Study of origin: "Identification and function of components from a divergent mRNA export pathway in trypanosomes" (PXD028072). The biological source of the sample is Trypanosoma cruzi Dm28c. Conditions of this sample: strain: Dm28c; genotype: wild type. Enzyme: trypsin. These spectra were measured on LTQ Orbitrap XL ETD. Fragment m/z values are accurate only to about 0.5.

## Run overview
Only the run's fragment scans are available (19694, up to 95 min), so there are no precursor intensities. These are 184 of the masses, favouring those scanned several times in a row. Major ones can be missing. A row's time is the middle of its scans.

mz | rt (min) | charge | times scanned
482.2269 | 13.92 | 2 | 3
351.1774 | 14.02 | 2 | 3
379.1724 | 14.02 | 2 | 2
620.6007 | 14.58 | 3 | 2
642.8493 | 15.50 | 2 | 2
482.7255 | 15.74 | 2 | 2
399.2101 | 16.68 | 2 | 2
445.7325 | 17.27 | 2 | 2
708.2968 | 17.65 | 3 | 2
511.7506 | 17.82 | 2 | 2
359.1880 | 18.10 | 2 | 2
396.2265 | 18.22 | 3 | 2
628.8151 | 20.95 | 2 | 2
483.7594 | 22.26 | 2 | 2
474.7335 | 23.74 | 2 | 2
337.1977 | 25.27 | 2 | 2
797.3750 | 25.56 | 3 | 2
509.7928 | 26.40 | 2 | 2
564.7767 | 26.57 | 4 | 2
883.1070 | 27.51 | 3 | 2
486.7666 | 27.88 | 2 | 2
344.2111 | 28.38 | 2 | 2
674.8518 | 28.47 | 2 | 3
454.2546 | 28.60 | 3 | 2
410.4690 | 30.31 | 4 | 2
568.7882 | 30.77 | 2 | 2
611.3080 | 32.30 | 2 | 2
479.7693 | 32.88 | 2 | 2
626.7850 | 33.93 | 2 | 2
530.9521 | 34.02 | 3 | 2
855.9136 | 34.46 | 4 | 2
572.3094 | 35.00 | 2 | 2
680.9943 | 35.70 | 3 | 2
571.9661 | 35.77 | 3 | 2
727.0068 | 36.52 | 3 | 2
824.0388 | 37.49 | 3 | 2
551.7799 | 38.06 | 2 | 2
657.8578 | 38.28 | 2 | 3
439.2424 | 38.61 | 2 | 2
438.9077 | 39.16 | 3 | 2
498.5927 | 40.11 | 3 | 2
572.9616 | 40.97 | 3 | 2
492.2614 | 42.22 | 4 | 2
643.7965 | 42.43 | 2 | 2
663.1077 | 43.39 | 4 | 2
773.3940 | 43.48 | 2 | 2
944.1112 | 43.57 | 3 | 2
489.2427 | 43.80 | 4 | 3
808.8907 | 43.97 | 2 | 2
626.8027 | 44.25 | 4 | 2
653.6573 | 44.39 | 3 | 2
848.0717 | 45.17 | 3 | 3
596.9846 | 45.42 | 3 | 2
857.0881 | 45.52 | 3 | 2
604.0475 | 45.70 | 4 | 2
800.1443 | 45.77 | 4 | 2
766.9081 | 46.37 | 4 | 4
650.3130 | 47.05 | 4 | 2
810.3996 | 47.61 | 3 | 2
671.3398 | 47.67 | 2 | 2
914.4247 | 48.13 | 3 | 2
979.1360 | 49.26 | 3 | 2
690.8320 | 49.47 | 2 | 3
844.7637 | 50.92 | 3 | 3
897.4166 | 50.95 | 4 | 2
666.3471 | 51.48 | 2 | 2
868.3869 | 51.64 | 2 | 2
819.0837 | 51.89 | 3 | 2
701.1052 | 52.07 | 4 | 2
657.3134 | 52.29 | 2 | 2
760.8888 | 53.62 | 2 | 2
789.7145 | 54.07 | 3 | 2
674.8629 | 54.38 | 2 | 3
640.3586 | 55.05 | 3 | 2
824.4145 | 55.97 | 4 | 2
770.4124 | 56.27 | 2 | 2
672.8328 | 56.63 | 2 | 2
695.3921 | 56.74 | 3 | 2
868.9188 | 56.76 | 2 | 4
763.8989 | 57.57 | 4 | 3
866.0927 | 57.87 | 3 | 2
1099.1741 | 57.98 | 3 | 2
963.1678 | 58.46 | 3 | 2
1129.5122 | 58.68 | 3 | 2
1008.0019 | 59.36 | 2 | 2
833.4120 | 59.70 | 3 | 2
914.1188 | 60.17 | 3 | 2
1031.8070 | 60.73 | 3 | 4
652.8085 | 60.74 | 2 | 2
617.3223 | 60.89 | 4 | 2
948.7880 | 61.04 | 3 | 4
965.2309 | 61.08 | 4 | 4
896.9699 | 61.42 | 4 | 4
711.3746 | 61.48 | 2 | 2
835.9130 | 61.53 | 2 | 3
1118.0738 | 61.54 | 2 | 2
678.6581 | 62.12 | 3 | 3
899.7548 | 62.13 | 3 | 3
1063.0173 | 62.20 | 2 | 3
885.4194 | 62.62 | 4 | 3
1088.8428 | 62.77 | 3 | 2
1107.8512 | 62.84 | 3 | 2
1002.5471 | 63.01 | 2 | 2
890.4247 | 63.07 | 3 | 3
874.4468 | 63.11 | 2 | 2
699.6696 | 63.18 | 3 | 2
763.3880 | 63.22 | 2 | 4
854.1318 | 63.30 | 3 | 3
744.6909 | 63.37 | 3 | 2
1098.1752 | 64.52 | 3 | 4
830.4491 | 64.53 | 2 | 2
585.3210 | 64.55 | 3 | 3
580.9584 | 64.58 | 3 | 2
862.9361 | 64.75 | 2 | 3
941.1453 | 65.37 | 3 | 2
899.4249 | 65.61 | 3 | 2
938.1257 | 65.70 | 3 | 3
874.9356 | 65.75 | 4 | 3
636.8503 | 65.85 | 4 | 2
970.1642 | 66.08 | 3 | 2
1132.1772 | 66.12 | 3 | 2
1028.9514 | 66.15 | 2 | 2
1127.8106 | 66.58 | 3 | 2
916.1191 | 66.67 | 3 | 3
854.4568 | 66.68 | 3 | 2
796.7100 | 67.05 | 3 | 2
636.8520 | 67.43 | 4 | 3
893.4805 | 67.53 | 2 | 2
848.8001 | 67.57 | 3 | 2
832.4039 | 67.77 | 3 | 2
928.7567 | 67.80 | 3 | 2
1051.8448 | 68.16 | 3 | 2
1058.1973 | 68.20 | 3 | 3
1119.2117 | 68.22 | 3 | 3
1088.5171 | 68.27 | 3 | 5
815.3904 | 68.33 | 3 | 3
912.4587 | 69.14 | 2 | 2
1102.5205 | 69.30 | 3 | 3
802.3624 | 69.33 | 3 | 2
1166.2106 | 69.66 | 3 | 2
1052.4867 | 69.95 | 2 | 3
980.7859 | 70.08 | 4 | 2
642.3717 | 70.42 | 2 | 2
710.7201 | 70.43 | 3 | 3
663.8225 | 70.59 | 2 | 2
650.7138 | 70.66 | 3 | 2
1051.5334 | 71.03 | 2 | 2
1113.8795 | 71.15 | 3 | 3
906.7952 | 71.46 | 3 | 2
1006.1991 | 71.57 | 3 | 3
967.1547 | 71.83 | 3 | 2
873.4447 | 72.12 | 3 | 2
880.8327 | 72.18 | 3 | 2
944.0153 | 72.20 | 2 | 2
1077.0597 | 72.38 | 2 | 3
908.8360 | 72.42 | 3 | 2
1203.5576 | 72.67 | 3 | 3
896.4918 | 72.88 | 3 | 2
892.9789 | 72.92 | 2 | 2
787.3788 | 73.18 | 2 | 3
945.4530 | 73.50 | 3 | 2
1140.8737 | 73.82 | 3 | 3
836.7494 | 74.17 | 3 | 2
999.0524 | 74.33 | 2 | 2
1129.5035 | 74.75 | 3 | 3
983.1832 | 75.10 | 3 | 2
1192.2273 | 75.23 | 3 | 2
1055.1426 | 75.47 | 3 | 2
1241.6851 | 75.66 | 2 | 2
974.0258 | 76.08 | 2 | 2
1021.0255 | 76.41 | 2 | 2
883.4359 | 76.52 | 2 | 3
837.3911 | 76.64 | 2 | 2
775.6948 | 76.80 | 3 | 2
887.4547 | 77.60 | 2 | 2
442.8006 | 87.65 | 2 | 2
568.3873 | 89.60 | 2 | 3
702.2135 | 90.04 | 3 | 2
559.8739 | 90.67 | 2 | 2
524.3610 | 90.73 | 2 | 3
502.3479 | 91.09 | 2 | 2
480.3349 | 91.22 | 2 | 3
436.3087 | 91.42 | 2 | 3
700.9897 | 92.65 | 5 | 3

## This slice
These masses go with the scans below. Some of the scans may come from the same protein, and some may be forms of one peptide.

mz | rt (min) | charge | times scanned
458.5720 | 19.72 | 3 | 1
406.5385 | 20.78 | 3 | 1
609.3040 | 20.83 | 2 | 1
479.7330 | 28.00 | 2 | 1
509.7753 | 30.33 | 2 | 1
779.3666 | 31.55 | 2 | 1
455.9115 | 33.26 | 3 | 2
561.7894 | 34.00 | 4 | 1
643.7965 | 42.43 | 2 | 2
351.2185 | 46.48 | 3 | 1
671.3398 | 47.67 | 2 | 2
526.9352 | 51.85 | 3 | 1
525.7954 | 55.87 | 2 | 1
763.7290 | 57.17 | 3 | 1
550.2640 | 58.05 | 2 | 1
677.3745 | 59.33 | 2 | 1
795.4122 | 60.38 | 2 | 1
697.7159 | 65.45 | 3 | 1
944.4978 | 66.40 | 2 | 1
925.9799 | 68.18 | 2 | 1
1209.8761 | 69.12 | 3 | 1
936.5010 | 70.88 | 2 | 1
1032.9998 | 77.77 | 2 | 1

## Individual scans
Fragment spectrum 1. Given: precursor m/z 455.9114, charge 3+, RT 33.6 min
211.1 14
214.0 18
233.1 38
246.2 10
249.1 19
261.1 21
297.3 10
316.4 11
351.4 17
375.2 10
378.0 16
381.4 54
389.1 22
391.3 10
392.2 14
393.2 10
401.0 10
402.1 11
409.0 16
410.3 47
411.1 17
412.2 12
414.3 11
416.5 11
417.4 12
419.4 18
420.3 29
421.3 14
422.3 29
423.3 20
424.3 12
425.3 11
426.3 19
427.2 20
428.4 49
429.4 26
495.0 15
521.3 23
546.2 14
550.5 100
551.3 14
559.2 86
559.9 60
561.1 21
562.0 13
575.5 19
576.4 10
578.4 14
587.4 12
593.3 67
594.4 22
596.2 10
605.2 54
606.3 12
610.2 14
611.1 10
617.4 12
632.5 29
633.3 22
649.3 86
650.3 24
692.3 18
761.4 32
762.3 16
Plausible peptides:
  TM(ox)EINPAHPIVK - 0.99
Protein: Heat shock-like 85 kDa protein (P06660)
Peak annotations:
* 246.2 = y2
* 593.3 = y5
* 761.4 = y7
* 381.4 = y7++
* 495.0 = y9++
* 559.2 = y10++
* 249.1 = b2
* 605.2 = b5
* 610.2 = b11++
* 594.4 = y5 isotope
* 606.3 = b5 isotope
* 762.3 = y7 isotope

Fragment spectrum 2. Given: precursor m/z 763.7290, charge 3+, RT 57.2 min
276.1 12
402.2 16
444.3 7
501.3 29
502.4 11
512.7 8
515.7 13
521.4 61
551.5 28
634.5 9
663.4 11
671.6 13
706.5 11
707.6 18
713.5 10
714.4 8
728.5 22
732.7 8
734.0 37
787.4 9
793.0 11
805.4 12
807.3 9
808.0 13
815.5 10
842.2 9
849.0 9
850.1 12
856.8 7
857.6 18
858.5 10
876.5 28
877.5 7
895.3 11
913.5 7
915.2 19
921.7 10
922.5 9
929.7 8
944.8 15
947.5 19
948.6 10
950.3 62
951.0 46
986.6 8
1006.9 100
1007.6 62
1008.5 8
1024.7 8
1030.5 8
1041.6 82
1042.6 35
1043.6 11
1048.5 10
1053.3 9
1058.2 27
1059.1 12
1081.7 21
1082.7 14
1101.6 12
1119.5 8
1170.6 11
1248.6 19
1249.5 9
Plausible peptides:
  IAFTTEAAAATAEPESNIVNIR - 0.99
Protein: Flagellar attachment zone protein 1 conserved domain-containing protein (TCDM_07422, V5BJ41)
Peak annotations:
* 402.2 = y3
* 501.3 = y4
* 728.5 = y6
* 815.5 = y7
* 1041.6 = y9
* 521.4 = y9++
* 1170.6 = y10
* 707.6 = y13++
* 1053.3 = y20++
* 805.4 = b8
* 876.5 = b9
* 947.5 = b10
* 1048.5 = b11
* 1119.5 = b12
* 1248.6 = b13
* 895.3 = b18++
* 944.8 = b19++
* 1058.2 = b21++
* 1024.7 = y9-NH3
* 734.0 = y14-H2O++
* 787.4 = b8-H2O
* 1030.5 = b11-H2O
* 515.7 = b11-H2O++
* 551.5 = b12-H2O++
* 502.4 = y4 isotope
* 877.5 = b9 isotope
* 948.6 = b10 isotope
* 1042.6 = y9 isotope
* 1249.5 = b13 isotope

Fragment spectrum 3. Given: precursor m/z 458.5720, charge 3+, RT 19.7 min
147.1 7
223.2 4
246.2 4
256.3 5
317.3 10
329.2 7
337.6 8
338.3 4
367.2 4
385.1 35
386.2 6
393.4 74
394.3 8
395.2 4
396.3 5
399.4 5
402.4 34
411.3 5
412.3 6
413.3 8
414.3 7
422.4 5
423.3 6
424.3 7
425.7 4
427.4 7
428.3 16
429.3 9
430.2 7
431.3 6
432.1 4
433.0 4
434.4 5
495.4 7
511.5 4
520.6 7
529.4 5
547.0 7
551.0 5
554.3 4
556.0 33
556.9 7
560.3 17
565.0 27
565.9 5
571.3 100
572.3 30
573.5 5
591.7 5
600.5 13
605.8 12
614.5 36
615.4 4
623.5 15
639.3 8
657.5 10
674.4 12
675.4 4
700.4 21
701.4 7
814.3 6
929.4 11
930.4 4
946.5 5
Plausible peptides:
  RVEADENDKAVK - 0.99
Protein: Heat shock-like 85 kDa protein (P06660)
Peak annotations:
* 147.1 = y1
* 246.2 = y2
* 317.3 = y3
* 223.2 = y4++
* 560.3 = y5
* 674.4 = y6
* 337.6 = y6++
* 402.4 = y7++
* 495.4 = y9++
* 256.3 = b2
* 385.1 = b3
* 571.3 = b5
* 700.4 = b6
* 814.3 = b7
* 929.4 = b8
* 529.4 = b9++
* 565.0 = b10++
* 614.5 = b11++
* 657.5 = y6-NH3
* 393.4 = y7-H2O++
* 600.5 = y11-H2O++
* 367.2 = b3-H2O
* 554.3 = b5-NH3
* 556.0 = b10-H2O++
* 428.3 = y4-NH3 or a4
* 386.2 = b3 isotope
* 572.3 = b5 isotope
* 675.4 = y6 isotope
* 701.4 = b6 isotope
* 930.4 = b8 isotope

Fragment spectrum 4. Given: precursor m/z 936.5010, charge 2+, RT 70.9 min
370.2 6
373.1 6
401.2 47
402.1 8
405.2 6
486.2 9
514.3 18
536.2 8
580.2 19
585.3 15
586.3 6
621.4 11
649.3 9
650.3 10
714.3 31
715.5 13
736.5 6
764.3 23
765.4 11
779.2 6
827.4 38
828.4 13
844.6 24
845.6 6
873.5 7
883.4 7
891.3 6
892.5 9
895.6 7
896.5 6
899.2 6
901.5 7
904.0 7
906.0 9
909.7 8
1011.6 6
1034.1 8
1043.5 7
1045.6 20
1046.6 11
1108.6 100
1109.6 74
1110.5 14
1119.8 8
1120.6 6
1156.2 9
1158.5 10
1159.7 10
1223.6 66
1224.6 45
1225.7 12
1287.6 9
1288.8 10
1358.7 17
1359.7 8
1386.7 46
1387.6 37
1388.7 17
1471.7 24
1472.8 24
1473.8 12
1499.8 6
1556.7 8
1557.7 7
Plausible peptides:
  AIMGLYDPALLEALPER - 0.99
Protein: Phosphatidylserine synthase (TCDM_06750, V5DC50)
Peak annotations:
* 401.2 = y3
* 514.3 = y4
* 585.3 = y5
* 714.3 = y6
* 827.4 = y7
* 1011.6 = y9
* 1108.6 = y10
* 1223.6 = y11
* 1386.7 = y12
* 1499.8 = y13
* 1556.7 = y14
* 844.6 = y15++
* 901.5 = y16++
* 373.1 = b4
* 486.2 = b5
* 649.3 = b6
* 764.3 = b7
* 1045.6 = b10
* 1158.5 = b11
* 1287.6 = b12
* 1358.7 = b13
* 1471.7 = b14
* 621.4 = a6
* 736.5 = a7
* 402.1 = y3 isotope
* 586.3 = y5 isotope
* 715.5 = y6 isotope
* 765.4 = b7 isotope
* 828.4 = y7 isotope
* 1046.6 = b10 isotope
* 1109.6 = y10 isotope
* 1224.6 = y11 isotope
* 1359.7 = b13 isotope
* 1387.6 = y12 isotope
* 1472.8 = b14 isotope
* 1557.7 = y14 isotope

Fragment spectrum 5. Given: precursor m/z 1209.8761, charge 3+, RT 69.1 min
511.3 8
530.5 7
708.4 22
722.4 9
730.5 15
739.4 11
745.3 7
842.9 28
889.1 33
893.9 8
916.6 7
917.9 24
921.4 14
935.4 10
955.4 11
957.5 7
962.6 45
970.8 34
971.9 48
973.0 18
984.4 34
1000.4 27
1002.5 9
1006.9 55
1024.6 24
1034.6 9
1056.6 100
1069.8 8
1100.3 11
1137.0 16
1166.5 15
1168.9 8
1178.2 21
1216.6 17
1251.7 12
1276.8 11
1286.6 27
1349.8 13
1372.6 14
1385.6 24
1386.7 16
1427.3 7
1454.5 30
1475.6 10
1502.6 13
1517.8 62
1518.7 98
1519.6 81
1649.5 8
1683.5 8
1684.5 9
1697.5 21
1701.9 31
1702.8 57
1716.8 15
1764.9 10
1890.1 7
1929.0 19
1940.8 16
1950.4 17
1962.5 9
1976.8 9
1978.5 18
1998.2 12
Plausible peptides:
  LGLSLDDEDNGNEEAEPAAAVPAEPVAGTSSMEQVD - 0.60
Protein: Heat shock-like 85 kDa protein (P06660), if the peptide is right
Peak annotations:
* 708.4 = y6
* 1024.6 = y10
* 1349.8 = y13
* 1517.8 = y15
* 1372.6 = b13
* 1701.9 = b16
* 970.8 = b19++
* 1006.9 = b20++
* 935.4 = b18++ or y9-H2O

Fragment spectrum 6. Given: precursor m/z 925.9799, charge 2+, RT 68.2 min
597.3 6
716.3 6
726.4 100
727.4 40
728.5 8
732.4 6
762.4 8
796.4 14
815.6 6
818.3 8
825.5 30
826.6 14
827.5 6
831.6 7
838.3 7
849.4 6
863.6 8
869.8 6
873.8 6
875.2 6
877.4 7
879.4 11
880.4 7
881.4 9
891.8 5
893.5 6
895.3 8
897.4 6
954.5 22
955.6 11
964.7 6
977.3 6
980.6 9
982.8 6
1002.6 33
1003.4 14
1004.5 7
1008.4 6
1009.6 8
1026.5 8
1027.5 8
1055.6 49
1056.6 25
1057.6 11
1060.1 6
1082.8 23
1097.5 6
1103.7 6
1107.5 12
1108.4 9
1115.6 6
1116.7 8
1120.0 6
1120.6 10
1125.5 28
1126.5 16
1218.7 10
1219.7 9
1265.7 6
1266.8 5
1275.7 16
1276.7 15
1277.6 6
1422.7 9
Plausible peptides:
  VAEEFGYTEVPILDLR - 0.90
Protein: Uncharacterized protein (TCDM_00545, V5BX02)
Peak annotations:
* 726.4 = y6
* 825.5 = y7
* 954.5 = y8
* 1055.6 = y9
* 1218.7 = y10
* 1275.7 = y11
* 1422.7 = y12
* 796.4 = b7
* 897.4 = b8
* 1026.5 = b9
* 1125.5 = b10
* 879.4 = b8-H2O
* 1008.4 = b9-H2O
* 1107.5 = b10-H2O
* 1097.5 = a10
* 727.4 = y6 isotope
* 826.6 = y7 isotope
* 880.4 = b8-H2O isotope
* 955.6 = y8 isotope
* 1056.6 = y9 isotope
* 1108.4 = b10-H2O isotope
* 1126.5 = b10 isotope
* 1219.7 = y10 isotope
* 1276.7 = y11 isotope

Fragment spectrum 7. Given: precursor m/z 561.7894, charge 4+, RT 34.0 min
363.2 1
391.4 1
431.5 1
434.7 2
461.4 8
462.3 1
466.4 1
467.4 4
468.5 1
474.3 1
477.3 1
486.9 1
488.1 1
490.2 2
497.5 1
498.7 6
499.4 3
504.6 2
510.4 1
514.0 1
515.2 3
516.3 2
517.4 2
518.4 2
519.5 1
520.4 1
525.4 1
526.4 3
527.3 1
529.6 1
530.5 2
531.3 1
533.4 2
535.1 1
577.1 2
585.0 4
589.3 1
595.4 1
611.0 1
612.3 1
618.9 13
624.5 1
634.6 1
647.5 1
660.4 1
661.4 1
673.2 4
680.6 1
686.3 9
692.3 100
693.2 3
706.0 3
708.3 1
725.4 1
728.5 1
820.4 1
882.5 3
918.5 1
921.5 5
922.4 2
Plausible peptides:
  AVGYTLEKDDGVQQSGAPRPR - 0.99
Protein: Putative retrotransposon hot spot (RHS) protein (C4B63_37g419, A0A2V2V7Y4)
Peak annotations:
* 577.1 = y11++
* 585.0 = y16+++
* 618.9 = y17+++
* 673.2 = y18+++
* 686.3 = y19-H2O+++
* 692.3 = y13++ or y19+++

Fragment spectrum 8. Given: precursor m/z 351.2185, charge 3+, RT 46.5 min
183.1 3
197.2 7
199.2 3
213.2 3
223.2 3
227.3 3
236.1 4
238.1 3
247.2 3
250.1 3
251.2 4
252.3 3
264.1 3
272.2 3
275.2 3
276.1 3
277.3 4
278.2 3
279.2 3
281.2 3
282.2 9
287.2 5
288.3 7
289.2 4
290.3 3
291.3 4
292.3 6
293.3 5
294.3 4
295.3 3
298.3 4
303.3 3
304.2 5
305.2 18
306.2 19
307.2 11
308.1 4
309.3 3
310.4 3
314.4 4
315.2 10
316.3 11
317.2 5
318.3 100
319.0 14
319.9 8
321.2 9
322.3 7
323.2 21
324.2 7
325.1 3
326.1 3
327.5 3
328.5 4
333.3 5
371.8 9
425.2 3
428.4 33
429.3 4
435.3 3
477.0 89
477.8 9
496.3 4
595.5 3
Plausible peptides:
  VPLFVAHLR - 0.99
Protein: Hexosyltransferase (C4B63_161g18, A0A2V2UN03)
Peak annotations:
* 288.3 = y2
* 425.2 = y3
* 496.3 = y4
* 371.8 = y6++
* 428.4 = y7++
* 477.0 = y8++
* 318.3 = y8+++
* 197.2 = b2
* 305.2 = b6-H2O++
* 282.2 = a3

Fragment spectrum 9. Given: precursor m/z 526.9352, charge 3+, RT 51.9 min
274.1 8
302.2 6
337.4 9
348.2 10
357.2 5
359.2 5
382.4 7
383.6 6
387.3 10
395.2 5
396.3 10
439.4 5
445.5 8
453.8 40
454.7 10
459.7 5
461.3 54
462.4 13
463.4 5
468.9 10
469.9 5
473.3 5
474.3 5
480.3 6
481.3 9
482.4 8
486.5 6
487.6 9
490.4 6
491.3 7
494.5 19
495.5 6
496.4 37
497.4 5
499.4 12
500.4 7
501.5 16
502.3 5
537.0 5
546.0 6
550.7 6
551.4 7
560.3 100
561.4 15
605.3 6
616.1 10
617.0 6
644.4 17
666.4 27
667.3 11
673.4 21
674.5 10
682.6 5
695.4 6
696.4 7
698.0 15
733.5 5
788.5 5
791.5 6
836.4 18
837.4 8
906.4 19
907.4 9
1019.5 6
Plausible peptides:
  FRGEDWDIVLNSK - 0.99
Protein: Flagellar attachment zone protein 1 conserved domain-containing protein (TCDM_07422, V5BJ41)
Peak annotations:
* 348.2 = y3
* 461.3 = y4
* 560.3 = y5
* 673.4 = y6
* 337.4 = y6++
* 788.5 = y7
* 605.3 = b5
* 791.5 = b6
* 396.3 = b6++
* 906.4 = b7
* 453.8 = b7++
* 1019.5 = b8
* 387.3 = b6-H2O++
* 462.4 = y4 isotope
* 561.4 = y5 isotope
* 674.5 = y6 isotope
* 907.4 = b7 isotope

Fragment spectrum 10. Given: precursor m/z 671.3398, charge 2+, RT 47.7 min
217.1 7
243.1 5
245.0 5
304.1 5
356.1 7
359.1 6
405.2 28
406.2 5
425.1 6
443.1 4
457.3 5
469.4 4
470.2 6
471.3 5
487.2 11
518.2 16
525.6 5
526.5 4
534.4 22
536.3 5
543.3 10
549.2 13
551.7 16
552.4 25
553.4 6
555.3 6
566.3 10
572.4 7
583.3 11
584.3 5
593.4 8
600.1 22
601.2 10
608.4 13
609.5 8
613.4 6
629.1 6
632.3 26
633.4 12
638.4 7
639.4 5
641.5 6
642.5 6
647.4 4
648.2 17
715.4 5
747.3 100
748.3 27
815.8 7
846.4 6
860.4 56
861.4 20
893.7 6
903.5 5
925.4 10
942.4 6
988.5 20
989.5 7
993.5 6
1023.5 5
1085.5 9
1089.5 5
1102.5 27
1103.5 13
Plausible peptides: unknown

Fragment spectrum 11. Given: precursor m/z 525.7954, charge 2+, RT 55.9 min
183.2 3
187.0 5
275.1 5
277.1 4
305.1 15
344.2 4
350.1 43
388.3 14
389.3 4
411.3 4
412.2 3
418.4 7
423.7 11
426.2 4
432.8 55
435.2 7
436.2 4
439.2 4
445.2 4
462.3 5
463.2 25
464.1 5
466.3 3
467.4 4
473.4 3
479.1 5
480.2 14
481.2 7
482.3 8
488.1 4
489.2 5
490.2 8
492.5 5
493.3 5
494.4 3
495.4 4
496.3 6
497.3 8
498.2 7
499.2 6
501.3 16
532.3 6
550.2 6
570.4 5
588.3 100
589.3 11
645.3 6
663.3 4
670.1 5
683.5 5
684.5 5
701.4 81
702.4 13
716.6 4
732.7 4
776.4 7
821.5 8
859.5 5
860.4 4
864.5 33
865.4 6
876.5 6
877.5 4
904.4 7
Plausible peptides:
  DAYLSLLQK - 0.99
Protein: Uncharacterized protein (C4B63_102g56, A0A2V2UQ61)
Peak annotations:
* 275.1 = y2
* 388.3 = y3
* 501.3 = y4
* 588.3 = y5
* 701.4 = y6
* 864.5 = y7
* 432.8 = y7++
* 187.0 = b2
* 350.1 = b3
* 463.2 = b4
* 550.2 = b5
* 663.3 = b6
* 776.4 = b7
* 904.4 = b8
* 570.4 = y5-H2O
* 683.5 = y6-H2O
* 423.7 = y7-H2O++
* 445.2 = b4-H2O
* 532.3 = b5-H2O
* 645.3 = b6-H2O
* 435.2 = a4
* 389.3 = y3 isotope
* 464.1 = b4 isotope
* 589.3 = y5 isotope
* 702.4 = y6 isotope
* 865.4 = y7 isotope

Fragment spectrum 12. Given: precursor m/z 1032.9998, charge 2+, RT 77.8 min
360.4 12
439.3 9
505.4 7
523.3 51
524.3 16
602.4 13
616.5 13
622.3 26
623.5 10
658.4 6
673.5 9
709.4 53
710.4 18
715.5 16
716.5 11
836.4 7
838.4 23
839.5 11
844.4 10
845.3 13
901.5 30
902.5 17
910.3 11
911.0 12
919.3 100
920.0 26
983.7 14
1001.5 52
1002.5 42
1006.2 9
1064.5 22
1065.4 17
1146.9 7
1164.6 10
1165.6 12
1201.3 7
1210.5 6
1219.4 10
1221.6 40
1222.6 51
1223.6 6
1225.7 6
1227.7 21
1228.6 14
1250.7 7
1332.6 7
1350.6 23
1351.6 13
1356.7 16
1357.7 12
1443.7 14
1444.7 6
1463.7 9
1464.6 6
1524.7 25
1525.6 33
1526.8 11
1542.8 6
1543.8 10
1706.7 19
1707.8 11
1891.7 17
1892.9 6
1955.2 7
Plausible peptides:
  (ac)-SVPIYLEGYYESVYNAR - 0.99
Protein: Putative retrotransposon hot spot (RHS) protein (C4B63_37g419, A0A2V2V7Y4)
Peak annotations:
* 360.4 = y3
* 523.3 = y4
* 622.3 = y5
* 709.4 = y6
* 838.4 = y7
* 1001.5 = y8
* 1164.6 = y9
* 1221.6 = y10
* 1350.6 = y11
* 1463.7 = y12
* 919.3 = y15++
* 439.3 = b4
* 602.4 = b5
* 715.5 = b6
* 844.4 = b7
* 901.5 = b8
* 1064.5 = b9
* 1227.7 = b10
* 1356.7 = b11
* 1443.7 = b12
* 1542.8 = b13
* 505.4 = y4-H2O
* 1332.6 = y11-H2O
* 1210.5 = b10-NH3
* 1524.7 = b13-H2O
* 524.3 = y4 isotope
* 710.4 = y6 isotope
* 839.5 = y7 isotope
* 902.5 = b8 isotope
* 1002.5 = y8 isotope
* 1065.4 = b9 isotope
* 1228.6 = b10 isotope
* 1351.6 = y11 isotope
* 1357.7 = b11 isotope
* 1444.7 = b12 isotope
* 1464.6 = y12 isotope

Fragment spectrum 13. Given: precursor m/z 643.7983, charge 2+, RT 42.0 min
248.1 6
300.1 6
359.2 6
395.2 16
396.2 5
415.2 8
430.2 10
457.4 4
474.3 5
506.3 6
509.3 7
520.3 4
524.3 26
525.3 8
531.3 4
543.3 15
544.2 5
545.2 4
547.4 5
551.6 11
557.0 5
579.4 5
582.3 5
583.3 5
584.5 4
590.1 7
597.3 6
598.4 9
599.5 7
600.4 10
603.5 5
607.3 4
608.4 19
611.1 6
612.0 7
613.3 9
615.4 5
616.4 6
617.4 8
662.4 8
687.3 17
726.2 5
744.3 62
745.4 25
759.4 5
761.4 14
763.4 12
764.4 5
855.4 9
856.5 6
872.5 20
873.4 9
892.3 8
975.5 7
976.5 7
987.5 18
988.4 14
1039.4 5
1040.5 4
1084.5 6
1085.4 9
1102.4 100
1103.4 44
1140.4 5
Plausible peptides:
  AIDDQGYEFTK - 0.99
Protein: Flagellar attachment zone protein 1 conserved domain-containing protein (TCDM_07422, V5BJ41)
Peak annotations:
* 248.1 = y2
* 395.2 = y3
* 524.3 = y4
* 687.3 = y5
* 744.3 = y6
* 872.5 = y7
* 987.5 = y8
* 1102.4 = y9
* 608.4 = y10++
* 300.1 = b3
* 415.2 = b4
* 543.3 = b5
* 600.4 = b6
* 763.4 = b7
* 892.3 = b8
* 1039.4 = b9
* 1140.4 = b10
* 506.3 = y4-H2O
* 855.4 = y7-NH3
* 1084.5 = y9-H2O
* 1085.4 = y9-NH3
* 582.3 = b6-H2O
* 396.2 = y3 isotope
* 544.2 = b5 isotope
* 745.4 = y6 isotope
* 764.4 = b7 isotope
* 856.5 = y7-NH3 isotope
* 873.4 = y7 isotope
* 988.4 = y8 isotope
* 1103.4 = y9 isotope

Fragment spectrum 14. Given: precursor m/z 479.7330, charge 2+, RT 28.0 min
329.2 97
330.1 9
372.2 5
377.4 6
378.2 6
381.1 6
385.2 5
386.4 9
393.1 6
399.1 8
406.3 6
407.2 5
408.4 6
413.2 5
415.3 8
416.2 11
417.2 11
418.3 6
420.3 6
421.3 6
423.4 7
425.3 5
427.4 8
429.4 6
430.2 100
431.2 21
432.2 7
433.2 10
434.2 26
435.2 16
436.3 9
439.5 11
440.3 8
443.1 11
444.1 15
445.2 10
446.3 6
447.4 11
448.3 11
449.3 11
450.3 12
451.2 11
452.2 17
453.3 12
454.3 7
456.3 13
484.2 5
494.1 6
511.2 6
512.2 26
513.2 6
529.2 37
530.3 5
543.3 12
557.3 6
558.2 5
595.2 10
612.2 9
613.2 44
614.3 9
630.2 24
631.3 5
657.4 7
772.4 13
Plausible peptides:
  GEDNLTPGR - 0.99
Protein: Putative retrotransposon hot spot (RHS) protein (C4B63_37g419, A0A2V2V7Y4)
Peak annotations:
* 329.2 = y3
* 430.2 = y4
* 543.3 = y5
* 657.4 = y6
* 772.4 = y7
* 416.2 = b4
* 529.2 = b5
* 630.2 = b6
* 413.2 = y4-NH3
* 399.1 = b4-NH3
* 511.2 = b5-H2O
* 512.2 = b5-NH3
* 612.2 = b6-H2O
* 613.2 = b6-NH3
* 431.2 = y4 isotope
* 513.2 = b5-NH3 isotope
* 530.3 = b5 isotope
* 614.3 = b6-NH3 isotope
* 631.3 = b6 isotope

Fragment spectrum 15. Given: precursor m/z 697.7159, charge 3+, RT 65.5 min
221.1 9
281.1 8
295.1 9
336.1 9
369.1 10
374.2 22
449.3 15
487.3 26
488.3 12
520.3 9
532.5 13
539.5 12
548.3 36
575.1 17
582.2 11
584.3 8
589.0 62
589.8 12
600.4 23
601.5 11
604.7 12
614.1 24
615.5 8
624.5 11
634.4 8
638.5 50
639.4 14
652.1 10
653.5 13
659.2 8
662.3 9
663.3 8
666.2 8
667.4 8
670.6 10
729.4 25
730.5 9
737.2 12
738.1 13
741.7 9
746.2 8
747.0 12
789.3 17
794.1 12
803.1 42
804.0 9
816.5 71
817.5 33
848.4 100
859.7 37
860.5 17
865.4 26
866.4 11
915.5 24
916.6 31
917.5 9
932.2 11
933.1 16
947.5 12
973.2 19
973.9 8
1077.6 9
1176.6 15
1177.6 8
Plausible peptides:
  AIVTHDLDPDVVSELINIK - 0.90
Peak annotations:
* 374.2 = y3
* 487.3 = y4
* 600.4 = y5
* 729.4 = y6
* 816.5 = y7
* 915.5 = y8
* 614.1 = y11++
* 865.4 = b8
* 1077.6 = b10
* 539.5 = b10++
* 1176.6 = b11
* 589.0 = b11++
* 638.5 = b12++
* 803.1 = b15++
* 859.7 = b16++
* 916.6 = b17++
* 973.2 = b18++
* 794.1 = b15-H2O++
* 601.5 = y5 isotope
* 730.5 = y6 isotope
* 817.5 = y7 isotope
* 866.4 = b8 isotope
* 1177.6 = b11 isotope

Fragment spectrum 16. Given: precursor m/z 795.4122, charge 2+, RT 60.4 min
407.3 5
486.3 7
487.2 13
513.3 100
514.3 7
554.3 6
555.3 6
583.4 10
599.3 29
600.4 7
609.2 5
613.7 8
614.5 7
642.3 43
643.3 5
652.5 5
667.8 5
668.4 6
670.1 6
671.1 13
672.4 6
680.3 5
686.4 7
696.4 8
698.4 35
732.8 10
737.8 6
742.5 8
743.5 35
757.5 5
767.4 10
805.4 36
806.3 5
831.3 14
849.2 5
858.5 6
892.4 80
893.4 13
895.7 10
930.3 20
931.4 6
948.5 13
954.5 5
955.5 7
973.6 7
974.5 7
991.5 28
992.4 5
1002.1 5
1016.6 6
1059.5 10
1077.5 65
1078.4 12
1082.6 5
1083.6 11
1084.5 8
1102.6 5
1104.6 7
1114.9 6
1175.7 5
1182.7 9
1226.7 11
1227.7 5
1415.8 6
Plausible peptides:
  DVAEALVSYEPLQR - 0.99
Protein: Hexosyltransferase (C4B63_161g18, A0A2V2UN03)
Peak annotations:
* 513.3 = y4
* 642.3 = y5
* 805.4 = y6
* 892.4 = y7
* 991.5 = y8
* 1104.6 = y9
* 1175.7 = y10
* 486.3 = b5
* 599.3 = b6
* 698.4 = b7
* 948.5 = b9
* 1077.5 = b10
* 1415.8 = b13
* 973.6 = y8-H2O
* 974.5 = y8-NH3
* 487.2 = y8-H2O++
* 680.3 = b7-H2O
* 767.4 = b8-H2O
* 930.3 = b9-H2O
* 1059.5 = b10-H2O
* 514.3 = y4 isotope
* 600.4 = b6 isotope
* 643.3 = y5 isotope
* 806.3 = y6 isotope
* 893.4 = y7 isotope
* 931.4 = b9-H2O isotope
* 992.4 = y8 isotope
* 1078.4 = b10 isotope

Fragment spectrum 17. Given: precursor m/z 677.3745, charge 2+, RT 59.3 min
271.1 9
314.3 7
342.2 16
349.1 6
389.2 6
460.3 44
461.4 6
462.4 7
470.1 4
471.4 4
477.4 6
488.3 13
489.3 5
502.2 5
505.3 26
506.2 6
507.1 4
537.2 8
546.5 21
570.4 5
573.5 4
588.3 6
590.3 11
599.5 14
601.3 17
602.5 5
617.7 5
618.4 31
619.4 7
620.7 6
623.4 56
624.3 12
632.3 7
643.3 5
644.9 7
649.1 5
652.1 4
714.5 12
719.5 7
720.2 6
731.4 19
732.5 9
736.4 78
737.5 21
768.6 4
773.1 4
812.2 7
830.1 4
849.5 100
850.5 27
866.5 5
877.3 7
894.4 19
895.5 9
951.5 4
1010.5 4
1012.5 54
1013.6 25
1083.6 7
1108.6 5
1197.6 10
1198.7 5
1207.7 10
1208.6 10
Plausible peptides:
  GVNAYIIYDVVK - 0.99
Protein: Putative retrotransposon hot spot (RHS) protein (C4B63_37g419, A0A2V2V7Y4)
Peak annotations:
* 460.3 = y4
* 623.4 = y5
* 736.4 = y6
* 849.5 = y7
* 1012.5 = y8
* 1083.6 = y9
* 1197.6 = y10
* 599.5 = y10++
* 271.1 = b3
* 342.2 = b4
* 505.3 = b5
* 618.4 = b6
* 731.4 = b7
* 894.4 = b8
* 1108.6 = b10
* 1207.7 = b11
* 719.5 = y6-NH3
* 488.3 = b5-NH3
* 601.3 = b6-NH3
* 314.3 = a4
* 866.5 = a8
* 590.3 = a6 or y10-H2O++
* 461.4 = y4 isotope
* 489.3 = b5-NH3 isotope
* 506.2 = b5 isotope
* 602.5 = b6-NH3 isotope
* 619.4 = b6 isotope
* 624.3 = y5 isotope
* 732.5 = b7 isotope
* 737.5 = y6 isotope
* 850.5 = y7 isotope
* 895.5 = b8 isotope
* 1013.6 = y8 isotope
* 1198.7 = y10 isotope

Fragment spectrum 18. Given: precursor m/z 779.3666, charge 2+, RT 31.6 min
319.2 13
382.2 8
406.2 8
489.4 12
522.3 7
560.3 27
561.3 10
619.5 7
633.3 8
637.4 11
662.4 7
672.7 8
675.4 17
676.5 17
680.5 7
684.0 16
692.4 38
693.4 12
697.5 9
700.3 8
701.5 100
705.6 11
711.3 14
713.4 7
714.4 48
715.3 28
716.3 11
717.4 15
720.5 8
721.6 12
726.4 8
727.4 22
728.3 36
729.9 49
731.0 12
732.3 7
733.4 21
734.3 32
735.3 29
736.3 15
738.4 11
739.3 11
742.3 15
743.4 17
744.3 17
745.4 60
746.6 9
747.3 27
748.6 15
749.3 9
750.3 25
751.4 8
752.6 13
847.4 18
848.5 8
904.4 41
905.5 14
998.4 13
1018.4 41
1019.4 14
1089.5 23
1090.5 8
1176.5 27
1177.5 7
Plausible peptides:
  VGPQSANGGDDAGISGR - 0.99
Protein: Uncharacterized protein (TCDM_06006, V5DDP6)
Peak annotations:
* 319.2 = y3
* 489.4 = y5
* 560.3 = y6
* 675.4 = y7
* 847.4 = y9
* 904.4 = y10
* 1018.4 = y11
* 1089.5 = y12
* 1176.5 = y13
* 701.5 = y15++
* 729.9 = y16++
* 382.2 = b4
* 711.3 = b8
* 998.4 = b11
* 522.3 = b6-H2O
* 750.3 = b9-H2O
* 561.3 = y6 isotope
* 751.4 = b9-H2O isotope
* 848.5 = y9 isotope
* 905.5 = y10 isotope
* 1019.4 = y11 isotope
* 1090.5 = y12 isotope
* 1177.5 = y13 isotope

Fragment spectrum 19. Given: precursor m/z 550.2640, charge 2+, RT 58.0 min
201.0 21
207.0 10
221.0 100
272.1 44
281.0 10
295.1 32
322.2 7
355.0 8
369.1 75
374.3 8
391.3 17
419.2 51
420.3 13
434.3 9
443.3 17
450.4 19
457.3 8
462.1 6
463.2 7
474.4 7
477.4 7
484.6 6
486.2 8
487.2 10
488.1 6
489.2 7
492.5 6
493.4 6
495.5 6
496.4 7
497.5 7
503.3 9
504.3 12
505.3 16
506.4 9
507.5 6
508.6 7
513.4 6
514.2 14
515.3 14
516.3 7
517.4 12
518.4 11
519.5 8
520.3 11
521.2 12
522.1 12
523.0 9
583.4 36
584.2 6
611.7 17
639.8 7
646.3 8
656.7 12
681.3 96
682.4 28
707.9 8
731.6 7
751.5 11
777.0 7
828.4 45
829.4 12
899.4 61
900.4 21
Plausible peptides:
  AEAFFDFPR - 0.99
Protein: Uncharacterized protein (TCDM_06006, V5DDP6)
Peak annotations:
* 681.3 = y5
* 828.4 = y6
* 899.4 = y7
* 450.4 = y7++
* 201.0 = b2
* 272.1 = b3 or y2
* 419.2 = y3 or b4
* 682.4 = y5 isotope
* 829.4 = y6 isotope
* 900.4 = y7 isotope

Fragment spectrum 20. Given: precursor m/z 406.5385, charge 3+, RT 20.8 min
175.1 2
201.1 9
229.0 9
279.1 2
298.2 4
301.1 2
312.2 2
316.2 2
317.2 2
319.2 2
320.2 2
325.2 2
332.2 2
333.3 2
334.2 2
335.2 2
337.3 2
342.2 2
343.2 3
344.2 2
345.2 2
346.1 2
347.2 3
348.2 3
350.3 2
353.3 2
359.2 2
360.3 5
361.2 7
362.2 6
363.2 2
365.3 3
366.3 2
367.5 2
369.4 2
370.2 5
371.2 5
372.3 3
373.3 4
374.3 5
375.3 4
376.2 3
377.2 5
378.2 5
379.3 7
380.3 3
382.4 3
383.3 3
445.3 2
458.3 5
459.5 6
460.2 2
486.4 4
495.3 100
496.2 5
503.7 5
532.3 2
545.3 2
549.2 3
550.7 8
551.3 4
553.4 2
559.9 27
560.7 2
Plausible peptides:
  VEADENDKAVK - 0.99
Protein: Heat shock-like 85 kDa protein (P06660)
Peak annotations:
* 495.3 = y9++
* 559.9 = y10++
* 229.0 = b2
* 201.1 = a2

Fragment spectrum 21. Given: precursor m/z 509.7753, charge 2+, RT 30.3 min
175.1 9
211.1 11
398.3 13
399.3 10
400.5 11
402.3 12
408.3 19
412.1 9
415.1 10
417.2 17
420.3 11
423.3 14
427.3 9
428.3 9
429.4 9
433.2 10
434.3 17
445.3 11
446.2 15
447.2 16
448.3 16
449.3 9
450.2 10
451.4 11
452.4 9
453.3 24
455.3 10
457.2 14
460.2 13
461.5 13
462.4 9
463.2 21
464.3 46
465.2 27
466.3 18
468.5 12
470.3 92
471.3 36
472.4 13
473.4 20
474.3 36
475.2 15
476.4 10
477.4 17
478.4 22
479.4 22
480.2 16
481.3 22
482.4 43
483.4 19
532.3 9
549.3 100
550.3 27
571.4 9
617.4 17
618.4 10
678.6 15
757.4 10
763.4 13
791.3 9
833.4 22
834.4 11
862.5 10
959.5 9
Plausible peptides:
  RVVDTWSR - 0.99
Protein: Hexosyltransferase (C4B63_161g18, A0A2V2UN03)
Peak annotations:
* 175.1 = y1
* 549.3 = y4
* 763.4 = y6
* 862.5 = y7
* 470.3 = b4
* 571.4 = b5
* 757.4 = b6
* 453.3 = b4-NH3
* 471.3 = b4 isotope
* 550.3 = y4 isotope

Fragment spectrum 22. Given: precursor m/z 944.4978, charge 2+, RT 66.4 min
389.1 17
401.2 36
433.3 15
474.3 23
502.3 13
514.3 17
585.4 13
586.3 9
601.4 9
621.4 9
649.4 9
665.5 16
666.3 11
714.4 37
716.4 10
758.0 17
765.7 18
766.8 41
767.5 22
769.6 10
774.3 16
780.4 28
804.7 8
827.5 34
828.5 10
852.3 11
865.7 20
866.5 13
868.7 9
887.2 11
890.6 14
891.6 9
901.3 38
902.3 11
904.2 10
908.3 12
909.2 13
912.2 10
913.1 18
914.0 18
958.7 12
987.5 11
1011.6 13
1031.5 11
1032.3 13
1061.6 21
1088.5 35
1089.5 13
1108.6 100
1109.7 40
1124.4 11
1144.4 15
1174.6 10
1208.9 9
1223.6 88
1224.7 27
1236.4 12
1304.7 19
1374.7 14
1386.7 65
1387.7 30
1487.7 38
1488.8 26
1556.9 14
Compared with scan 4, this peptide measures about 15.99 Da heavier. The peaks in common include scan 4's y5, y6, y7, y9, y10, y11, y12 and y14. Moved by the same mass: that scan's b4 to 389.1, b5 to 502.3, b7 to 780.4, b10 to 1061.6, b11 to 1174.6.
Plausible peptides:
  AIM(ox)GLYDPALLEALPER - 0.99
Protein: Phosphatidylserine synthase (TCDM_06750, V5DC50)
Peak annotations:
* 401.2 = y3
* 514.3 = y4
* 585.4 = y5
* 714.4 = y6
* 827.5 = y7
* 1011.6 = y9
* 1108.6 = y10
* 1223.6 = y11
* 1386.7 = y12
* 1556.9 = y14
* 852.3 = y15++
* 909.2 = y16++
* 389.1 = b4
* 502.3 = b5
* 780.4 = b7
* 1061.6 = b10
* 1174.6 = b11
* 1374.7 = b13
* 1487.7 = b14
* 474.3 = a5
* 828.5 = y7 isotope
* 1109.7 = y10 isotope
* 1224.7 = y11 isotope
* 1387.7 = y12 isotope
* 1488.8 = b14 isotope

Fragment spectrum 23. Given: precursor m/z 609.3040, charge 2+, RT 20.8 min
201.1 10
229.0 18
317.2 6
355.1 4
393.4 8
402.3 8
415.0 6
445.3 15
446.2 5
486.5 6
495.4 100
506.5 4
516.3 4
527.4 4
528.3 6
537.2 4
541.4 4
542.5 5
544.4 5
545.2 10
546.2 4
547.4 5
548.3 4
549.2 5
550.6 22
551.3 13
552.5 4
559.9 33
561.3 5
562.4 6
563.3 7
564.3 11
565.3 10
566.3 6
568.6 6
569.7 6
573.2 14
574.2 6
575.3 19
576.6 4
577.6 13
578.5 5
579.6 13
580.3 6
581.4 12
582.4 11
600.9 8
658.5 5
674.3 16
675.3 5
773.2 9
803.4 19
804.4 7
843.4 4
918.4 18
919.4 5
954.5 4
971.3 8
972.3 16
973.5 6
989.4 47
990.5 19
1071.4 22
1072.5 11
The same neutral mass as scan 20, at another charge and at about the same time. Recurring here: scan 20's b2, y9++ and y10++.
Plausible peptides:
  VEADENDKAVK - 0.99
Protein: Heat shock-like 85 kDa protein (P06660)
Peak annotations:
* 317.2 = y3
* 445.3 = y4
* 674.3 = y6
* 803.4 = y7
* 402.3 = y7++
* 918.4 = y8
* 989.4 = y9
* 495.4 = y9++
* 559.9 = y10++
* 229.0 = b2
* 415.0 = b4
* 773.2 = b7
* 972.3 = b9
* 1071.4 = b10
* 971.3 = y9-H2O
* 954.5 = b9-H2O
* 201.1 = a2
* 516.3 = a5
* 446.2 = y4 isotope
* 675.3 = y6 isotope
* 804.4 = y7 isotope
* 919.4 = y8 isotope
* 973.5 = b9 isotope
* 990.5 = y9 isotope
* 1072.5 = b10 isotope

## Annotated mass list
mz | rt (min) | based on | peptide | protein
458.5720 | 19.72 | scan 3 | RVEADENDKAVK | Heat shock-like 85 kDa protein (P06660)
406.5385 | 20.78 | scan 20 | VEADENDKAVK | Heat shock-like 85 kDa protein (P06660)
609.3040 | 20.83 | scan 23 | VEADENDKAVK | Heat shock-like 85 kDa protein (P06660)
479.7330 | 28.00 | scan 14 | GEDNLTPGR | Putative retrotransposon hot spot (RHS) protein (A0A2V2V7Y4)
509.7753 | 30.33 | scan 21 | RVVDTWSR | Hexosyltransferase (A0A2V2UN03)
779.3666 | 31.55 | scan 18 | VGPQSANGGDDAGISGR | Uncharacterized protein (V5DDP6)
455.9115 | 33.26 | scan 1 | TM(ox)EINPAHPIVK | Heat shock-like 85 kDa protein (P06660)
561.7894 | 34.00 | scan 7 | AVGYTLEKDDGVQQSGAPRPR | Putative retrotransposon hot spot (RHS) protein (A0A2V2V7Y4)
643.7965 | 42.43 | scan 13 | AIDDQGYEFTK | Flagellar attachment zone protein 1 conserved domain-containing protein (V5BJ41)
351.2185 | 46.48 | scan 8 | VPLFVAHLR | Hexosyltransferase (A0A2V2UN03)
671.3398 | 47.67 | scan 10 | no label | -
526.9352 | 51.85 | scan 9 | FRGEDWDIVLNSK | Flagellar attachment zone protein 1 conserved domain-containing protein (V5BJ41)
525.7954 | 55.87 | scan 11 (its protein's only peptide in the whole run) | DAYLSLLQK | Uncharacterized protein (A0A2V2UQ61) (rests on one peptide)
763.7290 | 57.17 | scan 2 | IAFTTEAAAATAEPESNIVNIR | Flagellar attachment zone protein 1 conserved domain-containing protein (V5BJ41)
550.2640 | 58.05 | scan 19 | AEAFFDFPR | Uncharacterized protein (V5DDP6)
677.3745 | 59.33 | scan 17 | GVNAYIIYDVVK | Putative retrotransposon hot spot (RHS) protein (A0A2V2V7Y4)
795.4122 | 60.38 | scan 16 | DVAEALVSYEPLQR | Hexosyltransferase (A0A2V2UN03)
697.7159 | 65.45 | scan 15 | AIVTHDLDPDVVSELINIK | -
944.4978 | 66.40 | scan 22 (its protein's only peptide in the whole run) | AIM(ox)GLYDPALLEALPER | Phosphatidylserine synthase (V5DC50) (rests on one peptide)
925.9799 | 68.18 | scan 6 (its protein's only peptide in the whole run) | VAEEFGYTEVPILDLR | Uncharacterized protein (V5BX02) (rests on one peptide)
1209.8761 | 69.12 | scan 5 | LGLSLDDEDNGNEEAEPAAAVPAEPVAGTSSMEQVD (uncertain) | Heat shock-like 85 kDa protein (P06660), if the peptide is right
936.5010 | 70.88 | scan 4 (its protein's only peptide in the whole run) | AIMGLYDPALLEALPER | Phosphatidylserine synthase (V5DC50) (rests on one peptide)
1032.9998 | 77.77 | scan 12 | (ac)-SVPIYLEGYYESVYNAR | Putative retrotransposon hot spot (RHS) protein (A0A2V2V7Y4)

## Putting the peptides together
- Scans 1, 3, 20 and 23: 3 peptides of Heat shock-like 85 kDa protein (P06660). These scans cover residues 608-619 and 624-635 of its 704 residues. Scan 5 may belong here too.
- Scans 2, 9 and 13: 3 peptides of Flagellar attachment zone protein 1 conserved domain-containing protein (TCDM_07422, V5BJ41). These scans cover residues 42-52, 57-69 and 75-96 of its 214 residues.
- Scans 7, 12, 14 and 17: 4 peptides of Putative retrotransposon hot spot (RHS) protein (C4B63_37g419, A0A2V2V7Y4). These scans cover residues 2-18, 48-68, 116-124 and 196-207 of its 395 residues.
- Scans 8, 16 and 21: 3 peptides of Hexosyltransferase (C4B63_161g18, A0A2V2UN03). These scans cover residues 67-74, 211-219 and 258-271 of its 376 residues.
- Scans 18 and 19: 2 peptides of Uncharacterized protein (TCDM_06006, V5DDP6). These scans cover residues 297-313 and 642-650 of its 785 residues.